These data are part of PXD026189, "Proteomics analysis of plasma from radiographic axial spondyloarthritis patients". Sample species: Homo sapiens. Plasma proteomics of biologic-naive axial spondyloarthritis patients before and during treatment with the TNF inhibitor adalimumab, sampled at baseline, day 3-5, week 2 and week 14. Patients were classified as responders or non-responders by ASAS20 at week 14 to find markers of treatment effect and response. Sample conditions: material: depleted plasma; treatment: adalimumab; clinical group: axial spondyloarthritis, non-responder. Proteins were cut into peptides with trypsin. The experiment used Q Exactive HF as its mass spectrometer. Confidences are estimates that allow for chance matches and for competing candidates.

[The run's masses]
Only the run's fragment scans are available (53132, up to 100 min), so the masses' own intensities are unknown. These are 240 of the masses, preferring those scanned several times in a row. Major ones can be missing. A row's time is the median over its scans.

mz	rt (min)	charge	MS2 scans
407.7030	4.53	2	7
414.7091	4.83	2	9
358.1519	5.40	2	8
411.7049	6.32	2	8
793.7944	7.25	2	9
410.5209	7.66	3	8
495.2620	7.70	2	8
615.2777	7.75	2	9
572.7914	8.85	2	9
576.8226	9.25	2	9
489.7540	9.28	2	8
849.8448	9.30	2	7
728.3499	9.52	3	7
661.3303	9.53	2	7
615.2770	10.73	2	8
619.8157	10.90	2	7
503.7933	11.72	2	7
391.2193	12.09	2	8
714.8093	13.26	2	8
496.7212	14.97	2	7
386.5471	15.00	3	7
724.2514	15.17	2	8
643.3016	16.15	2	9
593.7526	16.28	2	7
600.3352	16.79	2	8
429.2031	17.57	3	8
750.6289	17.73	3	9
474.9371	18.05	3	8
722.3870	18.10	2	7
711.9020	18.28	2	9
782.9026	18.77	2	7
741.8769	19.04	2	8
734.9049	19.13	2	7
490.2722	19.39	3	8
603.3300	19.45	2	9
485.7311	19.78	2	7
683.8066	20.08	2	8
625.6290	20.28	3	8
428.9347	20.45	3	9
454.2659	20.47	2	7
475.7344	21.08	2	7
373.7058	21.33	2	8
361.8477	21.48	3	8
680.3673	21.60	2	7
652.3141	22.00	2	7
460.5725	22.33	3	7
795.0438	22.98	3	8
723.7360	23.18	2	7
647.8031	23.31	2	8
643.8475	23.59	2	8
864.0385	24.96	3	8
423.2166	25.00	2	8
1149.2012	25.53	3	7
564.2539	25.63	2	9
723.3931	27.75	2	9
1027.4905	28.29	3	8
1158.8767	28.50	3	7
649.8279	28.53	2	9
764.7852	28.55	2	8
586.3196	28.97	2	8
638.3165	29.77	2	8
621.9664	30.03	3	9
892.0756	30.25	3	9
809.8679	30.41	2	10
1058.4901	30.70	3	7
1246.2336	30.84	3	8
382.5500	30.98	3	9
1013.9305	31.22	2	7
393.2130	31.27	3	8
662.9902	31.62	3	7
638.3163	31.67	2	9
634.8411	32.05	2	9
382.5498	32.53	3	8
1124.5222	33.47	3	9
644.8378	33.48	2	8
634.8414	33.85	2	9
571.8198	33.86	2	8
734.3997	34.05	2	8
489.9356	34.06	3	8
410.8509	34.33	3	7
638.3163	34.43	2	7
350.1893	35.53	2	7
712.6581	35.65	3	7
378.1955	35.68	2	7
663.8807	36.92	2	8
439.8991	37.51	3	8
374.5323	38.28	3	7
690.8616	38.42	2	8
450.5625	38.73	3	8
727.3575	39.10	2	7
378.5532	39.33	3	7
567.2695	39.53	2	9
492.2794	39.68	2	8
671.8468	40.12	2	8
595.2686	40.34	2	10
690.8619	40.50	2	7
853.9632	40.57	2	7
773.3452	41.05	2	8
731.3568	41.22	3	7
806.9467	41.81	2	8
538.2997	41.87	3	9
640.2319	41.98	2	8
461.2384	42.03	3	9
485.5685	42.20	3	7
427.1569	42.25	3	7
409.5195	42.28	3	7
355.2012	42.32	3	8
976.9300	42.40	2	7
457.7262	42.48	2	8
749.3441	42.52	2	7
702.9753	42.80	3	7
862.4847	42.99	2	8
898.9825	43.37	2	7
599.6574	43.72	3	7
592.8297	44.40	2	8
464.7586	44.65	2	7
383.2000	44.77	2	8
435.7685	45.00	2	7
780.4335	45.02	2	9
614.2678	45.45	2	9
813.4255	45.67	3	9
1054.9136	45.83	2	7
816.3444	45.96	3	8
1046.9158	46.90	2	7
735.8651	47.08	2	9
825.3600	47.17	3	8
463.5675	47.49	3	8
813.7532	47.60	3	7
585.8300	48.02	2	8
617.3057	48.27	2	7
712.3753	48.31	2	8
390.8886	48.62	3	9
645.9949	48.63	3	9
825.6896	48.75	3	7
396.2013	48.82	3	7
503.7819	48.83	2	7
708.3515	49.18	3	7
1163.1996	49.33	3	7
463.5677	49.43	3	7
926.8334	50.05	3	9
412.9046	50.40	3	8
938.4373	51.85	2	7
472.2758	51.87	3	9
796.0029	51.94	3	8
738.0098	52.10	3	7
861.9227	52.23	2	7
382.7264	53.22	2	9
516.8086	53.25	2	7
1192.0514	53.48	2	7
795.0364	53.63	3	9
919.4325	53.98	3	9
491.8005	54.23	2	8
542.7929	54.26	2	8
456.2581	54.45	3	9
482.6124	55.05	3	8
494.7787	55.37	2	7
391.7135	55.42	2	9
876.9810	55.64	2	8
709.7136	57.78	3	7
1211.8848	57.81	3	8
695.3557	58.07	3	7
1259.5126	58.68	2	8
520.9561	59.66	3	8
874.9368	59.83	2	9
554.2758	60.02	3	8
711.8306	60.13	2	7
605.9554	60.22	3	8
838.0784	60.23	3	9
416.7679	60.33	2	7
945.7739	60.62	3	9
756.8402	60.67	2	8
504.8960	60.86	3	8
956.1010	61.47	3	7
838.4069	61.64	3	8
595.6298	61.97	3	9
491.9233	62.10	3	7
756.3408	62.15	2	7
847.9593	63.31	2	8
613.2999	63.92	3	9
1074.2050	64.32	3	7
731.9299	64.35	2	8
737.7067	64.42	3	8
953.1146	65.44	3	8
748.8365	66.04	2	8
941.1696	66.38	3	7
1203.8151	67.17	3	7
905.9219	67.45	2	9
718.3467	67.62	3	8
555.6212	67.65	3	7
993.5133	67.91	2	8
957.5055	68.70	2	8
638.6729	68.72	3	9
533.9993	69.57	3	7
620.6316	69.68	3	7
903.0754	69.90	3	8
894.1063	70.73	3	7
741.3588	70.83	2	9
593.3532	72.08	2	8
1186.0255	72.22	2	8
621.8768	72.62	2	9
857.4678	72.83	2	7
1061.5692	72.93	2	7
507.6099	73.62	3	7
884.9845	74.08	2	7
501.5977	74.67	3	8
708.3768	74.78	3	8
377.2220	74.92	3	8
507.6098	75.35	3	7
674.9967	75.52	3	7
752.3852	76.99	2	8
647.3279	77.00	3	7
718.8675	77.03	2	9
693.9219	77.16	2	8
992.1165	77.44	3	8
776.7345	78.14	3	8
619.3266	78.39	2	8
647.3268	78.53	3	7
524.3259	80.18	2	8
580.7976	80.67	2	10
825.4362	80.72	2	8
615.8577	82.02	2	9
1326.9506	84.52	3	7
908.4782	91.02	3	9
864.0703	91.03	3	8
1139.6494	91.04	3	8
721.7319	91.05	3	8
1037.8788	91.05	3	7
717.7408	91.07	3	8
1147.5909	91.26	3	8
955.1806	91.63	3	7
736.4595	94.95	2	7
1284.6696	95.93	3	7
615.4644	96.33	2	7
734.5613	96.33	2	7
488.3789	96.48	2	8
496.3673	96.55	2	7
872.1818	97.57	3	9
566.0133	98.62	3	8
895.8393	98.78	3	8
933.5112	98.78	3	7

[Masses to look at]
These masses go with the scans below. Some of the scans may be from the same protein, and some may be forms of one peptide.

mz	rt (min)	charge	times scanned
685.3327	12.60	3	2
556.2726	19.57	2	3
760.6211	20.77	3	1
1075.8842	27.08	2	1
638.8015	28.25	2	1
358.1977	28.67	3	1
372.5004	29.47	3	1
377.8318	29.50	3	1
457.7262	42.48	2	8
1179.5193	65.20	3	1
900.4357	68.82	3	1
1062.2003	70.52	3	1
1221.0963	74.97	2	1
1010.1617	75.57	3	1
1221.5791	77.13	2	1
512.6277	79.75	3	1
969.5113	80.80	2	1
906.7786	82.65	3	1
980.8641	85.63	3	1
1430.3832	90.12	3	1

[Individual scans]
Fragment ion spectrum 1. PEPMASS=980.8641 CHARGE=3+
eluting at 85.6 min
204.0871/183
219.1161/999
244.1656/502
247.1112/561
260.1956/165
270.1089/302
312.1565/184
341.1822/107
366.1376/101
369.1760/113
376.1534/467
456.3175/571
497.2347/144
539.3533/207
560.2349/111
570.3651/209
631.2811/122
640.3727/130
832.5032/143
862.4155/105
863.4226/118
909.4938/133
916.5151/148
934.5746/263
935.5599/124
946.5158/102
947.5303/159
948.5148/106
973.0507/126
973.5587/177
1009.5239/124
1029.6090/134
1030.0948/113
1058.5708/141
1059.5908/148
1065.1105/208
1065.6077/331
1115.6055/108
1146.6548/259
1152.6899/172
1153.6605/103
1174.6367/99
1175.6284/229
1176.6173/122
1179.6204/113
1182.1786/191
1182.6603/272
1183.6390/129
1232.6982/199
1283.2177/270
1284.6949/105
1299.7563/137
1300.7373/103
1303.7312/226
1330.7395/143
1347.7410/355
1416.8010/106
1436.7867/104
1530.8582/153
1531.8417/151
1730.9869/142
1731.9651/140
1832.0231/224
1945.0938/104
Top candidate: M[+15.9949]VETTAYALLTSLNLKDIN[+0.9840]YVNPVIK
Confidence in the match: firm
Not ruled out: n/a
Annotation: 219.12 is a2, 247.11 is b2, 260.20 is y2, 312.16 is b3-CH4SO, 376.15 is b3, 456.32 is y4, 560.23 is b5-H2O, 570.37 is y5, 631.28 is b6-H2O, 832.50 is y7, 916.52 is y16^2, 947.53 is y8, 973.05 is y17^2, 973.56 is y17^2+i, 1029.61 is y18^2, 1065.11 is y19^2, 1065.61 is y19^2+i, 1146.65 is y20^2, 1175.63 is y10, 1182.18 is y21^2, 1232.70 is y22^2, 1283.22 is y23^2, 1303.73 is y11, 1347.74 is y24^2, 1416.80 is y12, 1530.86 is y13, 1730.99 is y15, 1832.02 is y16, 1945.09 is y17

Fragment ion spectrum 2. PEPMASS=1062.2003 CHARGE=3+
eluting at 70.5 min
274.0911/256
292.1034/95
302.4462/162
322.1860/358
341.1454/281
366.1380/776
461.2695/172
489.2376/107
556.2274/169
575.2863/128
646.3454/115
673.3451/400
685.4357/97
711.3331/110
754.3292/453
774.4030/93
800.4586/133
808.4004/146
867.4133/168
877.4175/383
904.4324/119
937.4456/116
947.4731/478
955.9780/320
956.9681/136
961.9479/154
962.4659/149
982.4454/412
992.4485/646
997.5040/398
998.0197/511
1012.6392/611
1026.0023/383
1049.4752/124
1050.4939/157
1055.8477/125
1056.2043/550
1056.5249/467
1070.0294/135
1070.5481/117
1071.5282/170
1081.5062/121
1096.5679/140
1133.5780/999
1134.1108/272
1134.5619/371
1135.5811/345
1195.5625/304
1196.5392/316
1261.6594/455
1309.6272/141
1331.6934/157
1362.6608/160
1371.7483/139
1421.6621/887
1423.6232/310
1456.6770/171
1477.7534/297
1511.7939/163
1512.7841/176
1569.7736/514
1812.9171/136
Top candidate: RMPITYDN[+0.9840]GFLFIHTDKPVYTPDQSVK picked at isotope +1
Confidence in the match: good
Not ruled out: n/a
Annotation: 341.15 is int(PDQ), 461.27 is y4, 673.35 is y6, 774.40 is y7, 877.42 is b7, 904.43 is b15^2, 937.45 is y8, 961.95 is b16^2, 992.45 is b8, 1026.00 is b17^2, 1049.48 is b9, 1055.85 is precursor-H2O^3, 1056.20 is precursor-NH3^3, 1096.57 is y19^2, 1133.58 is y10, 1196.54 is b10, 1261.66 is y11, 1309.63 is b11, 1456.68 is b12, 1477.75 is y13, 1569.77 is b13

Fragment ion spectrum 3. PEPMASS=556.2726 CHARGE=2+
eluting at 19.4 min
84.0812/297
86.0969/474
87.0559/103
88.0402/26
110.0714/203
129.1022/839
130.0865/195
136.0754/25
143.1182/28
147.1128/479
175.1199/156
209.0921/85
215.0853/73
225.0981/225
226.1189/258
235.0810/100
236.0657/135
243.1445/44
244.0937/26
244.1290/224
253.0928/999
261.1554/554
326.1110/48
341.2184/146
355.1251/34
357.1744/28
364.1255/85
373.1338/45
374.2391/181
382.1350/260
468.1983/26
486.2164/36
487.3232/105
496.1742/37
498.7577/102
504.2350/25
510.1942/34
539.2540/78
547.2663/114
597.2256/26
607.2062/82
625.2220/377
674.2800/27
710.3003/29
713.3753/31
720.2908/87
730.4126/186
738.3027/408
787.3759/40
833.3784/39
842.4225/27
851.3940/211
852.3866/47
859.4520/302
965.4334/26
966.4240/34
Top candidate: DHENELLNK
Confidence in the match: firm
Not ruled out: n/a
Annotation: 84.08 is imm. K-NH3, 86.10 is imm. L/I, 87.06 is imm. N, 88.04 is a1, 110.07 is imm. H, 129.10 is y1-H2O, 130.09 is y1-NH3, 147.11 is y1, 225.10 is a2, 235.08 is b2-H2O, 243.14 is y2-H2O, 244.09 is int(EN), 244.13 is y2-NH3, 253.09 is b2, 261.16 is y2, 341.22 is int(LLN), 355.13 is int(ENE-H2O), 357.17 is int(NEL), 364.13 is b3-H2O, 373.13 is int(ENE), 374.24 is y3, 382.14 is b3, 486.22 is int(ENEL), 487.32 is y4, 496.17 is b4, 498.76 is y8^2, 510.19 is int(HENE), 547.27 is precursor-H2O^2, 597.23 is a5, 607.21 is b5-H2O, 625.22 is b5, 713.38 is y6-NH3, 720.29 is b6-H2O, 730.41 is y6, 738.30 is b6, 833.38 is b7-H2O, 842.42 is y7-NH3, 851.39 is b7, 859.45 is y7, 965.43 is b8

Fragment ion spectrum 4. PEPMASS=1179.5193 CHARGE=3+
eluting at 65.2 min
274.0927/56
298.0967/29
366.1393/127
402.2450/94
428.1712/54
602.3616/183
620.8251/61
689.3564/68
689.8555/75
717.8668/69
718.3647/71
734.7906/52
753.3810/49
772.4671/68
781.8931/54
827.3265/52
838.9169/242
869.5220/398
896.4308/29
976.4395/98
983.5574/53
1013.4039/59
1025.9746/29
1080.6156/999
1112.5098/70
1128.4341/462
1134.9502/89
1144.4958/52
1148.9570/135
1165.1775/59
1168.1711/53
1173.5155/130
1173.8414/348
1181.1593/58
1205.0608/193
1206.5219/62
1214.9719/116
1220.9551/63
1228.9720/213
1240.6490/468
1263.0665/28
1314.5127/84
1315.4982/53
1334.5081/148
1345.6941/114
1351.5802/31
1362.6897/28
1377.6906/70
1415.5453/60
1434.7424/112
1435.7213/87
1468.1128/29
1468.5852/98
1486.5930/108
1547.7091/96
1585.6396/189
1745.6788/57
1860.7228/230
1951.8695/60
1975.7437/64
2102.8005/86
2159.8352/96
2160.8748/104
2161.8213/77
Top candidate: [-17.0265]-QC[+57.0215]RPNGMWDGETAVC[+57.0215]DNGAGHC[+57.0215]PNPGISLGAVR
Confidence in the match: firm
Not ruled out: n/a
Annotation: 298.10 is int(HC[+57.0215]), 402.25 is y4, 428.17 is b3, 602.36 is y6, 620.83 is y12^2, 689.36 is y13^2, 689.86 is y13^2+i, 717.87 is y14^2, 718.36 is y14^2+i, 734.79 is b13-H2O^2, 753.38 is y15^2, 772.47 is y8, 781.89 is y16^2, 827.33 is b7, 838.92 is y17^2, 869.52 is y9, 896.43 is y18^2, 976.44 is y19^2, 983.56 is y10, 1013.40 is b8, 1025.97 is y20^2, 1080.62 is y11, 1128.43 is b9, 1148.96 is b21^2, 1173.52 is precursor-H2O^3, 1173.84 is precursor-NH3^3, 1205.06 is y24^2, 1228.97 is b22^2, 1240.65 is y12, 1314.51 is b11, 1334.51 is b24^2, 1377.69 is y13, 1415.55 is b12, 1434.74 is y14, 1468.11 is b27^2, 1468.59 is b13-H2O, 1486.59 is b13, 1585.64 is b14, 1745.68 is b15, 1860.72 is b16, 1951.87 is y19, 2102.80 is b19, 2159.84 is b20

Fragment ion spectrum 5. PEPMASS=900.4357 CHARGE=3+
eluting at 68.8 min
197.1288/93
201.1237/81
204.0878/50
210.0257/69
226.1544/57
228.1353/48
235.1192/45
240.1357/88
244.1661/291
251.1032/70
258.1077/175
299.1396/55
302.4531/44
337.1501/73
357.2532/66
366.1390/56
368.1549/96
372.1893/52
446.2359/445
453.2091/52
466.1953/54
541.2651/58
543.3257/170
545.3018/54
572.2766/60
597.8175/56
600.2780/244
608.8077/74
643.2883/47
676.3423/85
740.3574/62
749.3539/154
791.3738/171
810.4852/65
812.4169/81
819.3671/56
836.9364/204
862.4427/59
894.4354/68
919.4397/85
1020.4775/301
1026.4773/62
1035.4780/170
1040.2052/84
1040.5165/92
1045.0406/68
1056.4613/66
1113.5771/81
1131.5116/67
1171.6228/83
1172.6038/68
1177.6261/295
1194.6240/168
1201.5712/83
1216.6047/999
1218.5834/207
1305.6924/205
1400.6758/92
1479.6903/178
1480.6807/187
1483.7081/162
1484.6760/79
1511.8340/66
Top candidate: EKFSDASYQSINIPVTQN[+0.9840]MVPSSR
Confidence in the match: good
Not ruled out: n/a
Annotation: 240.14 is b2-H2O, 446.24 is y4, 466.20 is int(SYQS), 541.27 is int(PVTQN[+0.9840]), 545.30 is y5, 600.28 is y11-NH3^2, 608.81 is y11^2, 676.34 is y6, 791.37 is y7, 894.44 is precursor-H2O^3, 919.44 is y8, 1020.48 is y9, 1056.46 is b9, 1216.60 is y11, 1483.71 is b13

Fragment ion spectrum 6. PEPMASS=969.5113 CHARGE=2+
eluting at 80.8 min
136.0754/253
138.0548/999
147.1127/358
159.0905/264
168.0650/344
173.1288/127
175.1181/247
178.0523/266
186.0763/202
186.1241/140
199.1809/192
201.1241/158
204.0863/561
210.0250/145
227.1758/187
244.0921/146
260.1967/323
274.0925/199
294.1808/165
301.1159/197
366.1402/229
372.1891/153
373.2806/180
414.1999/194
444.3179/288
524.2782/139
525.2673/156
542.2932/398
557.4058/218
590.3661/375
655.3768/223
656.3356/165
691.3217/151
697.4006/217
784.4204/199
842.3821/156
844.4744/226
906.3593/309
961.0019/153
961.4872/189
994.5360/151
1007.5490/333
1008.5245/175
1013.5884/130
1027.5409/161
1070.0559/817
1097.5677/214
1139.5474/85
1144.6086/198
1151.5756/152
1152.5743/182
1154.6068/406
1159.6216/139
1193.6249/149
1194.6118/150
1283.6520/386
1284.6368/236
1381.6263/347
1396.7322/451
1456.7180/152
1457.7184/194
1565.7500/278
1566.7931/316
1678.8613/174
Top candidate: KN[+0.9840]QGILEFYGDDIALLK
Confidence in the match: tentative
Not ruled out: KNQ[+0.9840]GILEFYGDDIALLK (tentative)
Annotation (best match): 136.08 is imm. Y, 147.11 is y1, 260.20 is y2, 301.12 is int(N[+0.9840]QG), 372.19 is b3, 373.28 is y3, 414.20 is int(N[+0.9840]QGI), 444.32 is y4, 524.28 is b5-H2O, 525.27 is b5-NH3, 542.29 is b5, 557.41 is y5, 655.38 is b6, 691.32 is b12^2, 784.42 is b7, 844.47 is y8, 961.00 is precursor-NH3^2, 1007.55 is y9, 1151.58 is b10, 1152.57 is b10+i, 1154.61 is y10, 1283.65 is y11, 1381.63 is b12, 1396.73 is y12, 1565.75 is b14

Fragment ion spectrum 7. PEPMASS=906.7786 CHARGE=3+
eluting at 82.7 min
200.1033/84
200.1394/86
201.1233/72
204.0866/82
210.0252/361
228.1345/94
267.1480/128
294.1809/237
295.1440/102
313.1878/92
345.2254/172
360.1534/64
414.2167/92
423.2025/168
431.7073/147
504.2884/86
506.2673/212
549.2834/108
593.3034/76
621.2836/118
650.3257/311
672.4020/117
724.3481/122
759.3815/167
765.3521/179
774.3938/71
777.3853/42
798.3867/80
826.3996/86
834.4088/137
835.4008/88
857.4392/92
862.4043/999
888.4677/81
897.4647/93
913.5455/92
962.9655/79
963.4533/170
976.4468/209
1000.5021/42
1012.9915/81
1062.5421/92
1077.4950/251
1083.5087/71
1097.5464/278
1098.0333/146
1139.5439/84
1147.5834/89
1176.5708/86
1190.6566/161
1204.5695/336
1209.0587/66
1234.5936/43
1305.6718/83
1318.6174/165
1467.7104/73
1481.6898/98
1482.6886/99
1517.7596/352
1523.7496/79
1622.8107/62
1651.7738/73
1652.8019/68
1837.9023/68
Top candidate: FFQVGLVSWGLYNPC[+57.0215]LGSADKNSR picked at isotope +3
Confidence in the match: fair
Not ruled out: FFQVGLVSWGLYN[+0.9840]PC[+57.0215]LGSADKNSR picked at isotope +2 (speculative)
Annotation (best match): 267.15 is a2, 295.14 is b2, 423.20 is b3, 504.29 is y4, 759.38 is y7-H2O, 777.39 is y7, 826.40 is y15^2, 834.41 is y8, 962.97 is y17^2, 1097.55 is y20^2, 1204.57 is y11, 1318.62 is y12, 1481.69 is y13, 1482.69 is y13+i, 1651.77 is y15

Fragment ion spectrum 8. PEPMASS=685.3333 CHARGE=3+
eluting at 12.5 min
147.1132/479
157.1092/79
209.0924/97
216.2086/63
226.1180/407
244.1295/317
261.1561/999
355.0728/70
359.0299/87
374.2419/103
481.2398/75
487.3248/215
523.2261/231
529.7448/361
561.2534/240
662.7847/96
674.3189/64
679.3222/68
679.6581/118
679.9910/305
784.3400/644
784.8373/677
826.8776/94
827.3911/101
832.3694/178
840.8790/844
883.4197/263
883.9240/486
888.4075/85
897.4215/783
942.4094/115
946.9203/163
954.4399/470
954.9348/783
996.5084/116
Compared with scan 3, this peptide measures about 942.45 Da heavier. Recurring here: that scan's y1, y2, y3 and y4.
Top candidate: RPQGSTC[+57.0215]RDHENELLNK
Confidence in the match: good
Not ruled out: n/a
Annotation: 147.11 is y1, 226.12 is int(PQ), 244.13 is y2-NH3, 261.16 is y2, 374.24 is y3, 487.32 is y4, 529.74 is b9^2, 679.66 is precursor-NH3^3, 784.34 is b13^2, 784.84 is b13^2+i, 832.37 is b14-NH3^2, 840.88 is b14^2, 897.42 is b15^2, 954.44 is b16^2, 954.93 is b16^2+i, 996.51 is y8

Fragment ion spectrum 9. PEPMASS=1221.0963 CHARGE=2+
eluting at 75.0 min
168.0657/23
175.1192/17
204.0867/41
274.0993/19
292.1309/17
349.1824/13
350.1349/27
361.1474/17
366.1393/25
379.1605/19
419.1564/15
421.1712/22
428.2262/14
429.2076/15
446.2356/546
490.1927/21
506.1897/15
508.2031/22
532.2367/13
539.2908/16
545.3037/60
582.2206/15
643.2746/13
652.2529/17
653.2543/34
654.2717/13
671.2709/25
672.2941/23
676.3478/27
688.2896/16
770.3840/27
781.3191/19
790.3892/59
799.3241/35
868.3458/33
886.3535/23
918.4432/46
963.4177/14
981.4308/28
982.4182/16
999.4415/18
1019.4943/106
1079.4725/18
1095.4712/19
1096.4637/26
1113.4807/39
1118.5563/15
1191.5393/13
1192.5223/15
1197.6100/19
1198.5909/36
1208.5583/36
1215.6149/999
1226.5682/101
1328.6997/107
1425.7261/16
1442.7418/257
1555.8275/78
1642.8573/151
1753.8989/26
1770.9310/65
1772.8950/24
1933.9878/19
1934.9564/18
Against scan 5, this peptide measures about 258.11 Da lighter. Recurring here: scan 5's y4, y5 and y6.
Top candidate: FSDASYQSINIPVTQNMVPSSR
Confidence in the match: firm
Not ruled out: n/a
Annotation: 175.12 is y1, 292.13 is int(YQ), 349.18 is y3, 350.13 is b3, 361.15 is int(SYQ-H2O), 379.16 is int(SYQ), 421.17 is b4, 428.23 is y4-H2O, 429.21 is y4-NH3, 446.24 is y4, 490.19 is b5-H2O, 508.20 is b5, 545.30 is y5, 643.27 is a6, 653.25 is b6-H2O, 671.27 is b6, 676.35 is y6, 781.32 is b7-H2O, 790.39 is y7, 799.32 is b7, 868.35 is b8-H2O, 886.35 is b8, 918.44 is y8, 981.43 is b9-H2O, 982.42 is b9-NH3, 999.44 is b9, 1019.49 is y9, 1095.47 is b10-H2O, 1096.46 is b10-NH3, 1113.48 is b10, 1118.56 is y10, 1197.61 is y11-H2O, 1198.59 is y11-NH3, 1208.56 is b11-H2O, 1215.61 is y11, 1226.57 is b11, 1328.70 is y12, 1425.73 is y13-NH3, 1442.74 is y13, 1555.83 is y14, 1642.86 is y15, 1753.90 is y16-NH3, 1770.93 is y16, 1933.99 is y17

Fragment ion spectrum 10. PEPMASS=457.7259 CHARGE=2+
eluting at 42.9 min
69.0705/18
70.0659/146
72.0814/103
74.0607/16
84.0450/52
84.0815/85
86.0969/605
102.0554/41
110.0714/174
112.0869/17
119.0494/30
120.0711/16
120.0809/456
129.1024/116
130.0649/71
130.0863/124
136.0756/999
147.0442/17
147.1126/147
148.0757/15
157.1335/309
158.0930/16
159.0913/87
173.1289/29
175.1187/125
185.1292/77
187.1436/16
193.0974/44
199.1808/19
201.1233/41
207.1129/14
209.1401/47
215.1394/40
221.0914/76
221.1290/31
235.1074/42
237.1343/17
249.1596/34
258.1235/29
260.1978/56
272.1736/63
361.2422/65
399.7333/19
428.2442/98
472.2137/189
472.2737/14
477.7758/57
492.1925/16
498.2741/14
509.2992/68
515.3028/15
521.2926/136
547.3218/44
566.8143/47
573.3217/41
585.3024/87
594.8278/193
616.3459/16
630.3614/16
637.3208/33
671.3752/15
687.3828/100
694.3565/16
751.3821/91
Top candidate: YGM[+15.9949]WTIK
Confidence in the match: firm
Not ruled out: n/a
Annotation: 74.06 is imm. T, 84.08 is imm. K-NH3, 86.10 is imm. L/I, 129.10 is y1-H2O, 130.09 is y1-NH3, 136.08 is imm. Y, 147.11 is y1, 159.09 is imm. W, 187.14 is int(TI-CO), 193.10 is a2, 215.14 is int(TI), 221.09 is b2, 260.20 is y2, 361.24 is y3, 492.19 is int(GM[+15.9949]WT), 547.32 is y4, 630.36 is y5-CH4SO, 687.38 is y6-CH4SO, 694.36 is y5, 751.38 is y6

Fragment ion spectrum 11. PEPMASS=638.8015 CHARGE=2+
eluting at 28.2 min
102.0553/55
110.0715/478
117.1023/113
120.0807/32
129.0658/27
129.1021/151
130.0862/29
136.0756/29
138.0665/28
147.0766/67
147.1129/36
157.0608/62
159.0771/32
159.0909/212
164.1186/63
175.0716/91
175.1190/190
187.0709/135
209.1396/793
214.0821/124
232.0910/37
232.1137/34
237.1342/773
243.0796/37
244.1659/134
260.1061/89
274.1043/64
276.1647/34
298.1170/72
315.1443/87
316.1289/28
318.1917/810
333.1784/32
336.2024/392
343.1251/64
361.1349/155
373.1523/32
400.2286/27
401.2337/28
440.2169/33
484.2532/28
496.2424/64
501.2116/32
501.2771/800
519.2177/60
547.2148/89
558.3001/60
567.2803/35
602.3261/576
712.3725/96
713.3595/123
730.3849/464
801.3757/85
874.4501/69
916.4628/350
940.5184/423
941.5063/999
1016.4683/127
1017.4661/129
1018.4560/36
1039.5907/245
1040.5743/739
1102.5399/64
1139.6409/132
Top candidate: SSGQ[+0.9840]WQTPGATR
Confidence in the match: firm
Not ruled out: n/a
Annotation: 147.08 is a2, 157.06 is b2-H2O, 159.09 is imm. W, 175.07 is b2, 175.12 is y1, 214.08 is b3-H2O, 232.09 is b3, 274.10 is int(SGQ[+0.9840]), 276.16 is y2, 343.13 is b4-H2O, 361.13 is b4, 373.15 is int(GQ[+0.9840]W), 484.25 is y5-NH3, 501.21 is int(GQ[+0.9840]WQ), 501.28 is y5, 519.22 is a5, 547.21 is b5, 602.33 is y6, 712.37 is y7-H2O, 713.36 is y7-NH3, 730.38 is y7, 916.46 is y8

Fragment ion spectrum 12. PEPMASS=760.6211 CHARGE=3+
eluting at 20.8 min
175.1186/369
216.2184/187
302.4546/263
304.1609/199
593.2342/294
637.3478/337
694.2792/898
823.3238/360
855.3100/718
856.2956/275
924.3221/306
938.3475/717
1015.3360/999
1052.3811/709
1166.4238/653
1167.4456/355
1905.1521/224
Top candidate: KC[+57.0215]C[+57.0215]YDGAC[+57.0215]VNNDETC[+57.0215]EQ[+0.9840]R
Confidence in the match: firm
Not ruled out: n/a
Annotation: 175.12 is y1, 304.16 is y2, 593.23 is y4, 694.28 is y5, 823.32 is y6, 855.31 is b7, 924.32 is b15^2, 938.35 is y7, 1015.34 is b8, 1052.38 is y8, 1166.42 is y9

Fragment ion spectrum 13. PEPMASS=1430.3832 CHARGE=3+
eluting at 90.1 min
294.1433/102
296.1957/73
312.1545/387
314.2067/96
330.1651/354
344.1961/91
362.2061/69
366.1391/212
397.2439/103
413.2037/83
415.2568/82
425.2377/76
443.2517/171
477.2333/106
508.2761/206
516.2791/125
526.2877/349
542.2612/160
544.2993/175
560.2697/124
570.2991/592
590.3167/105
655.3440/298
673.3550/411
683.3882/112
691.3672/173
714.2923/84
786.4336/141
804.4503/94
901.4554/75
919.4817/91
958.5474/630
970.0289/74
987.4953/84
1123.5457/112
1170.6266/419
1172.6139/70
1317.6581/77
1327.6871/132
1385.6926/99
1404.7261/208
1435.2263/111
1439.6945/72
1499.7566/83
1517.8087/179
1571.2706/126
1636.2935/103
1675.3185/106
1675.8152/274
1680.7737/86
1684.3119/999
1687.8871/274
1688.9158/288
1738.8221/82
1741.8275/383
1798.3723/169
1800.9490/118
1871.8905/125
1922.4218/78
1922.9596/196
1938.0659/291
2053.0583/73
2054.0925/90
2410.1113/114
Top candidate: ETVLTFIDPEGSEVDMVEEIDHIGIISFPDFKIPSNPR picked at isotope +3
Confidence in the match: good
Not ruled out: n/a
Annotation: 296.20 is int(TVL-H2O), 312.15 is b3-H2O, 314.21 is int(TVL), 330.17 is b3, 344.20 is int(LTF-H2O), 362.21 is int(LTF), 397.24 is y7-H2O^2, 415.26 is a4, 425.24 is b4-H2O, 443.25 is b4, 477.23 is int(TFID), 526.29 is b5-H2O, 544.30 is b5, 570.30 is y5, 673.36 is b6-H2O, 683.39 is y6, 691.37 is b6, 786.43 is b7-H2O, 804.45 is b7, 901.46 is b8-H2O, 919.48 is b8, 958.55 is y8, 1170.63 is y10, 1327.69 is y23^2, 1404.73 is y12, 1517.81 is y13, 1571.27 is y28^2, 1675.32 is y30-H2O^2, 1675.82 is y30-NH3^2, 1684.31 is y30^2, 1687.89 is y15, 1741.83 is y31^2, 1798.37 is y32^2, 1871.89 is y33^2, 1922.42 is y34^2, 1938.07 is y17, 2053.06 is y18

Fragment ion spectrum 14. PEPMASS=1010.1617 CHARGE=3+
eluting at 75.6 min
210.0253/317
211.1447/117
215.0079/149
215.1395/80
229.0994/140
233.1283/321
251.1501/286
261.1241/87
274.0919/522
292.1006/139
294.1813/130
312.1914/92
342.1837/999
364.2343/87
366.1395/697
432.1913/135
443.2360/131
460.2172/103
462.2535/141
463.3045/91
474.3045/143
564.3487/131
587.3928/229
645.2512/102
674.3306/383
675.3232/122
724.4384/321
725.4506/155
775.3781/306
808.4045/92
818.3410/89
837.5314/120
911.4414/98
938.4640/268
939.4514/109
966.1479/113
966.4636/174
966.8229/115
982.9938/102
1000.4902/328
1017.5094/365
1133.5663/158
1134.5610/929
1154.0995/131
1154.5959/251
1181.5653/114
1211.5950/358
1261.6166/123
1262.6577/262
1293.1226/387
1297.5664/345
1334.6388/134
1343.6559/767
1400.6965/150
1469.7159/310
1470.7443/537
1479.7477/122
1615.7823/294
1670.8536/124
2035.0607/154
Top candidate: MPITYDNGFLFIHTDKPVYTPDQ[+0.9840]SVK picked at isotope +1
Confidence in the match: good
Not ruled out: n/a
Annotation: 211.14 is int(PI), 215.14 is int(IT), 229.10 is b2, 251.15 is int(IH), 294.18 is int(PIT-H2O), 312.19 is int(PIT), 342.18 is b3, 443.24 is b4, 462.25 is y4, 674.33 is y6, 775.38 is y7, 808.40 is y14^2, 818.34 is b7-NH3, 966.15 is y25^3, 1134.56 is y10, 1154.10 is y20^2, 1154.60 is y20^2+i, 1211.60 is y21^2, 1262.66 is y11, 1293.12 is y22^2, 1334.64 is y23-H2O^2, 1343.66 is y23^2, 1615.78 is y14

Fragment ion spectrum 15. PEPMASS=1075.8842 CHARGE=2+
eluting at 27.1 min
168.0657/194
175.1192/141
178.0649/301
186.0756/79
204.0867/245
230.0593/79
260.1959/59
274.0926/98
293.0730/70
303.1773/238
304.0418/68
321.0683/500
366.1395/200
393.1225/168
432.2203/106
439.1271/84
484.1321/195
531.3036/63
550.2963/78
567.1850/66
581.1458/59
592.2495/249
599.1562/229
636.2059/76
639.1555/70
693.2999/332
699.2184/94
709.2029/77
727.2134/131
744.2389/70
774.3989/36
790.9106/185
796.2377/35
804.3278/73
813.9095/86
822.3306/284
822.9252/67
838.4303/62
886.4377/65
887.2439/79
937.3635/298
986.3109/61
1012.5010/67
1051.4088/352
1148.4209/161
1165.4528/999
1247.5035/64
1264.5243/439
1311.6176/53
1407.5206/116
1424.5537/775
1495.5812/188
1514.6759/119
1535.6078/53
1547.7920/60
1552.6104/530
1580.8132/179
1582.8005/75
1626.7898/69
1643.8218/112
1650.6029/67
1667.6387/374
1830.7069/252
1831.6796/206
Top candidate: C[+57.0215]C[+57.0215]YDGAC[+57.0215]VNNDETC[+57.0215]EQR
Confidence in the match: firm
Not ruled out: n/a
Annotation: 175.12 is y1, 293.07 is a2, 303.18 is y2, 321.07 is b2, 432.22 is y3, 439.13 is int(C[+57.0215]YD), 484.13 is b3, 581.15 is b4-H2O, 592.25 is y4, 599.16 is b4, 693.30 is y5, 699.22 is a6, 709.20 is b6-H2O, 727.21 is b6, 804.33 is y6-H2O, 822.33 is y6, 887.24 is b7, 937.36 is y7, 986.31 is b8, 1051.41 is y8, 1148.42 is y9-NH3, 1165.45 is y9, 1247.50 is y10-NH3, 1264.52 is y10, 1407.52 is y11-NH3, 1424.55 is y11, 1495.58 is y12, 1552.61 is y13, 1650.60 is y14-NH3, 1667.64 is y14, 1830.71 is y15

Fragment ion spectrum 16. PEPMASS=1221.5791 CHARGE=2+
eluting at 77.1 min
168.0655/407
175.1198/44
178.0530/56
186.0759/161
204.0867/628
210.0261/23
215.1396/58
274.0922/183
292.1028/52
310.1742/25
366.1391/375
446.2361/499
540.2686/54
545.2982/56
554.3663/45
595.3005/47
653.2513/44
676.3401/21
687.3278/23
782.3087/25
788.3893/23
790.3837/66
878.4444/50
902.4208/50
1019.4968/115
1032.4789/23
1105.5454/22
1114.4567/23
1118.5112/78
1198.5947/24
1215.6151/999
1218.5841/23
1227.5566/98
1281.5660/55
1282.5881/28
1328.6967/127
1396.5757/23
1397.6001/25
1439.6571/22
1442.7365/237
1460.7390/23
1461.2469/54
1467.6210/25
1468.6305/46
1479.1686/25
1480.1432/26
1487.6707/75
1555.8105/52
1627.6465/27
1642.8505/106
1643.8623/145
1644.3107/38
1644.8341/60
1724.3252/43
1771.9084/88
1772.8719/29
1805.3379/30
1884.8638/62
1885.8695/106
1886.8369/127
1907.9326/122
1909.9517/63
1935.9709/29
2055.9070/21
Relative to scan 9, this peptide measures about 0.97 Da heavier. Shared peaks include that scan's y6, y7, y9, y11, y12, y13, y14 and y15. Shifted by that mass: that scan's b10 to 1114.46, b11 to 1227.56, y16 to 1771.91.
Top candidate: FSDASYQ[+0.9840]SINIPVTQNMVPSSR
Confidence in the match: firm
Not ruled out: n/a
Annotation: 175.12 is y1, 446.24 is y4, 545.30 is y5, 653.25 is b6-H2O, 676.34 is y6, 782.31 is b7-H2O, 790.38 is y7, 1019.50 is y9, 1114.46 is b10, 1198.59 is y11-NH3, 1215.62 is y11, 1227.56 is b11, 1328.70 is y12, 1442.74 is y13, 1555.81 is y14, 1642.85 is y15, 1643.86 is y15+i, 1771.91 is y16

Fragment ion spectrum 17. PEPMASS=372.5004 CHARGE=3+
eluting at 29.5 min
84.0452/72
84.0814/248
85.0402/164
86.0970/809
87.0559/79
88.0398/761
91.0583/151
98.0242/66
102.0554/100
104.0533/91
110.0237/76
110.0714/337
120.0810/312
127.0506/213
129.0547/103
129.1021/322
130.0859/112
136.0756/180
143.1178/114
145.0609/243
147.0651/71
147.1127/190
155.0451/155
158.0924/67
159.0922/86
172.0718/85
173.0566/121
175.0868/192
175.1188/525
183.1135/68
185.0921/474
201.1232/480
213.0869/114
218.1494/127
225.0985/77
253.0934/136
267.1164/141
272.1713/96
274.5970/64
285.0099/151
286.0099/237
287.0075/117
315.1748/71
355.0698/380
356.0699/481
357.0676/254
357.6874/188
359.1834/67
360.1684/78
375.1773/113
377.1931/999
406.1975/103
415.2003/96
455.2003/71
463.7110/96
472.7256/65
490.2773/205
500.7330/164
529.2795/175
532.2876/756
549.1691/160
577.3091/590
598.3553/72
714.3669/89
Top candidate: DGNDHSLW[+15.9949]R
Confidence in the match: good
Not ruled out: n/a
Annotation: 86.10 is imm. L/I, 87.06 is imm. N, 88.04 is a1, 110.07 is imm. H, 145.06 is a2, 155.05 is b2-H2O, 158.09 is y1-NH3, 159.09 is imm. W, 172.07 is int(GN), 173.06 is b2, 175.12 is y1, 183.11 is int(SL-H2O), 201.12 is int(SL), 225.10 is int(HS), 253.09 is int(DH), 357.69 is y5^2, 359.18 is y2-H2O, 360.17 is y2-NH3, 377.19 is y2, 406.20 is y6-H2O^2, 415.20 is y6^2, 463.71 is y7-NH3^2, 490.28 is y3, 500.73 is y8^2, 577.31 is y4, 714.37 is y5

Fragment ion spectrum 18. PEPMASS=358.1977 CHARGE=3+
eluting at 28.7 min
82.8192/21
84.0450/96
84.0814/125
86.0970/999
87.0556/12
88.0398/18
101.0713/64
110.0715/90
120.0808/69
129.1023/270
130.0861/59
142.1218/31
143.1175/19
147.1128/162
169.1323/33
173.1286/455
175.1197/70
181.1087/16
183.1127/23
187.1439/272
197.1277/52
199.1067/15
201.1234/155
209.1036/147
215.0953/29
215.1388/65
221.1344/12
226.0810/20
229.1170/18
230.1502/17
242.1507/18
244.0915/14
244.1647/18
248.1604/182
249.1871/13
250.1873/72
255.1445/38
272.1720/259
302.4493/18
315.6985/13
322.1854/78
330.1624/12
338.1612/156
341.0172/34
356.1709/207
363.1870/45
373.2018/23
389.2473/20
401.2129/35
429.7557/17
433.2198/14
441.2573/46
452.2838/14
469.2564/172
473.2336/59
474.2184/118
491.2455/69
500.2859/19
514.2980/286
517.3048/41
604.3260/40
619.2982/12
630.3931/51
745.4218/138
Top candidate: HAFILQDTK
Confidence in the match: firm
Not ruled out: n/a
Annotation: 84.05 is imm. Q-NH3, 84.08 is imm. K-NH3, 86.10 is imm. L/I, 88.04 is imm. D, 101.07 is imm. Q, 110.07 is imm. H, 120.08 is imm. F, 129.10 is y1-H2O, 130.09 is y1-NH3, 147.11 is y1, 181.11 is a2, 209.10 is b2, 230.15 is y2-H2O, 242.15 is int(LQ), 244.09 is int(QD), 248.16 is y2, 338.16 is b3-H2O, 356.17 is b3, 363.19 is y3, 441.26 is a4, 469.26 is b4, 473.23 is y4-H2O, 474.22 is y4-NH3, 491.25 is y4, 604.33 is y5

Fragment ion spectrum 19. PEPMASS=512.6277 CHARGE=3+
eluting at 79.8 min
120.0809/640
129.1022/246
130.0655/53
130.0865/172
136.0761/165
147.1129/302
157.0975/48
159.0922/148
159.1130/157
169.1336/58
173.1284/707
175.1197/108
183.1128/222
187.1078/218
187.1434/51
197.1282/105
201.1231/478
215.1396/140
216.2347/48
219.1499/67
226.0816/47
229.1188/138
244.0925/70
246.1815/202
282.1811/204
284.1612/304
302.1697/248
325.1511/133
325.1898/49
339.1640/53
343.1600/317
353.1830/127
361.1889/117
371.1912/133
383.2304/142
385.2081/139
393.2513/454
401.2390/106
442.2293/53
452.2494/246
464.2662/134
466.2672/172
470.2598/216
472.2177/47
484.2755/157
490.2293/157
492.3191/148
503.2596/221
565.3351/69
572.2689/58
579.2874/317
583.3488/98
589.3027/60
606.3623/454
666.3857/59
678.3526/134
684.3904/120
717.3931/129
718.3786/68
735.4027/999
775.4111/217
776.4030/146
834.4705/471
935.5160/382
Top candidate: VSITSITVENVFVK
Confidence in the match: firm
Not ruled out: n/a
Annotation: 120.08 is imm. F, 129.10 is y1-H2O, 130.09 is y1-NH3, 147.11 is y1, 159.11 is a2, 173.13 is int(SI-CO), 183.11 is int(SI-H2O), 187.11 is b2, 187.14 is int(IT-CO), 197.13 is y3^2, 201.12 is int(SI), 215.14 is int(IT), 226.08 is int(EN-H2O), 229.12 is int(VE), 244.09 is int(EN), 246.18 is y2, 282.18 is b3-H2O, 284.16 is int(SIT-H2O), 302.17 is int(SIT), 325.15 is int(VEN-H2O), 343.16 is int(VEN), 361.19 is int(NVF), 383.23 is b4-H2O, 393.25 is y3, 401.24 is b4, 442.23 is int(VENV), 470.26 is b5-H2O, 490.23 is int(ENVF), 492.32 is y4, 583.35 is b6-H2O, 606.36 is y5, 666.39 is y12-H2O^2, 684.39 is b7-H2O, 717.39 is y6-H2O, 718.38 is y6-NH3, 735.40 is y6, 834.47 is y7, 935.52 is y8

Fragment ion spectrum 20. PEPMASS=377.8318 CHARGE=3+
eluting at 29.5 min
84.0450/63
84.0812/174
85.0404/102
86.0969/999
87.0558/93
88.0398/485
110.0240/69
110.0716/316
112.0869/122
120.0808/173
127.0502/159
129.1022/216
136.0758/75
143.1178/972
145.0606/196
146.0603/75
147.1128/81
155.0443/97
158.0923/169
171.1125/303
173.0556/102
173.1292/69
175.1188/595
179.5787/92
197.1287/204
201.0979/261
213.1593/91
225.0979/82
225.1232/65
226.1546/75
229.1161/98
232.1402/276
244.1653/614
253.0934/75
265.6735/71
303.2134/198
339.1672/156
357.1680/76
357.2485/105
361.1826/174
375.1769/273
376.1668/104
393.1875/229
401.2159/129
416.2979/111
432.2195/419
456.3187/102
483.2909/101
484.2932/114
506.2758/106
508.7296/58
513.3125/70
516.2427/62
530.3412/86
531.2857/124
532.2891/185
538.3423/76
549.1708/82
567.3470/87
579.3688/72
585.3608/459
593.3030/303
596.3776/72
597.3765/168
Relative to scan 17, the neutral mass is about 15.99 Da heavier. The peaks in common include scan 17's b2 and y1. Shifted by that mass, divided by the ion's charge: scan 17's y2 to 393.19, y3 to 506.28, y4 to 593.30, y8^2 to 508.73.
Top candidate: DGNDHSLW[+31.9898]R
Confidence in the match: good
Not ruled out: n/a
Annotation: 86.10 is imm. L/I, 87.06 is imm. N, 88.04 is a1, 110.07 is imm. H, 112.09 is imm. R-NH3, 145.06 is a2, 155.04 is b2-H2O, 158.09 is y1-NH3, 173.06 is b2, 175.12 is y1, 357.17 is y5-NH3^2, 375.18 is y2-H2O, 393.19 is y2, 506.28 is y3, 508.73 is y8^2, 593.30 is y4

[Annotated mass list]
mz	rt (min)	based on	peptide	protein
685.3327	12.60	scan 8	RPQGSTC[+57.0215]RDHENELLNK	C2
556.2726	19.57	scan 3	DHENELLNK	C2
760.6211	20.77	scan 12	KC[+57.0215]C[+57.0215]YDGAC[+57.0215]VNNDETC[+57.0215]EQ[+0.9840]R	C5
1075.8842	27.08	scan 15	C[+57.0215]C[+57.0215]YDGAC[+57.0215]VNNDETC[+57.0215]EQR	C5
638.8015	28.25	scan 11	SSGQ[+0.9840]WQTPGATR	C2
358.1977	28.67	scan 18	HAFILQDTK	C2
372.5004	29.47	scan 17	DGNDHSLW[+15.9949]R	C2
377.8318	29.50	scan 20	DGNDHSLW[+31.9898]R	C2
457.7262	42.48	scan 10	YGM[+15.9949]WTIK	C5
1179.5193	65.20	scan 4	[-17.0265]-QC[+57.0215]RPNGMWDGETAVC[+57.0215]DNGAGHC[+57.0215]PNPGISLGAVR	C2
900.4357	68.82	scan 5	EKFSDASYQSINIPVTQN[+0.9840]MVPSSR	C5
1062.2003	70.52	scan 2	RMPITYDN[+0.9840]GFLFIHTDKPVYTPDQSVK picked at isotope +1	C5
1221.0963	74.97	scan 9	FSDASYQSINIPVTQNMVPSSR	C5
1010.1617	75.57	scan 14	MPITYDNGFLFIHTDKPVYTPDQ[+0.9840]SVK picked at isotope +1	C5
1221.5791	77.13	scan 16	FSDASYQ[+0.9840]SINIPVTQNMVPSSR	C5
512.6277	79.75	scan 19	VSITSITVENVFVK	C5
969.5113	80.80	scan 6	KN[+0.9840]QGILEFYGDDIALLK (site uncertain)	C2
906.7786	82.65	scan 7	FFQVGLVSWGLYNPC[+57.0215]LGSADKNSR picked at isotope +3 (uncertain)	C2
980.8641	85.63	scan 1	M[+15.9949]VETTAYALLTSLNLKDIN[+0.9840]YVNPVIK	C5
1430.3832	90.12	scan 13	ETVLTFIDPEGSEVDMVEEIDHIGIISFPDFKIPSNPR picked at isotope +3	C5

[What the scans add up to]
- Scans 1, 2, 5, 9, 10, 12, 13, 14, 15, 16 and 19: 10 peptides of Complement C5 (C5, P01031). These scans cover residues 116-142, 158-202, 516-539, 697-714, 1247-1272 and 1563-1576 of its 1676 residues.
- Scans 3, 4, 6, 7, 8, 11, 17, 18 and 20: 8 peptides of Complement C2 (C2, P06681). These scans cover residues 66-77, 130-162, 435-443, 511-519, 550-566, 594-610 and 691-714 of its 752 residues.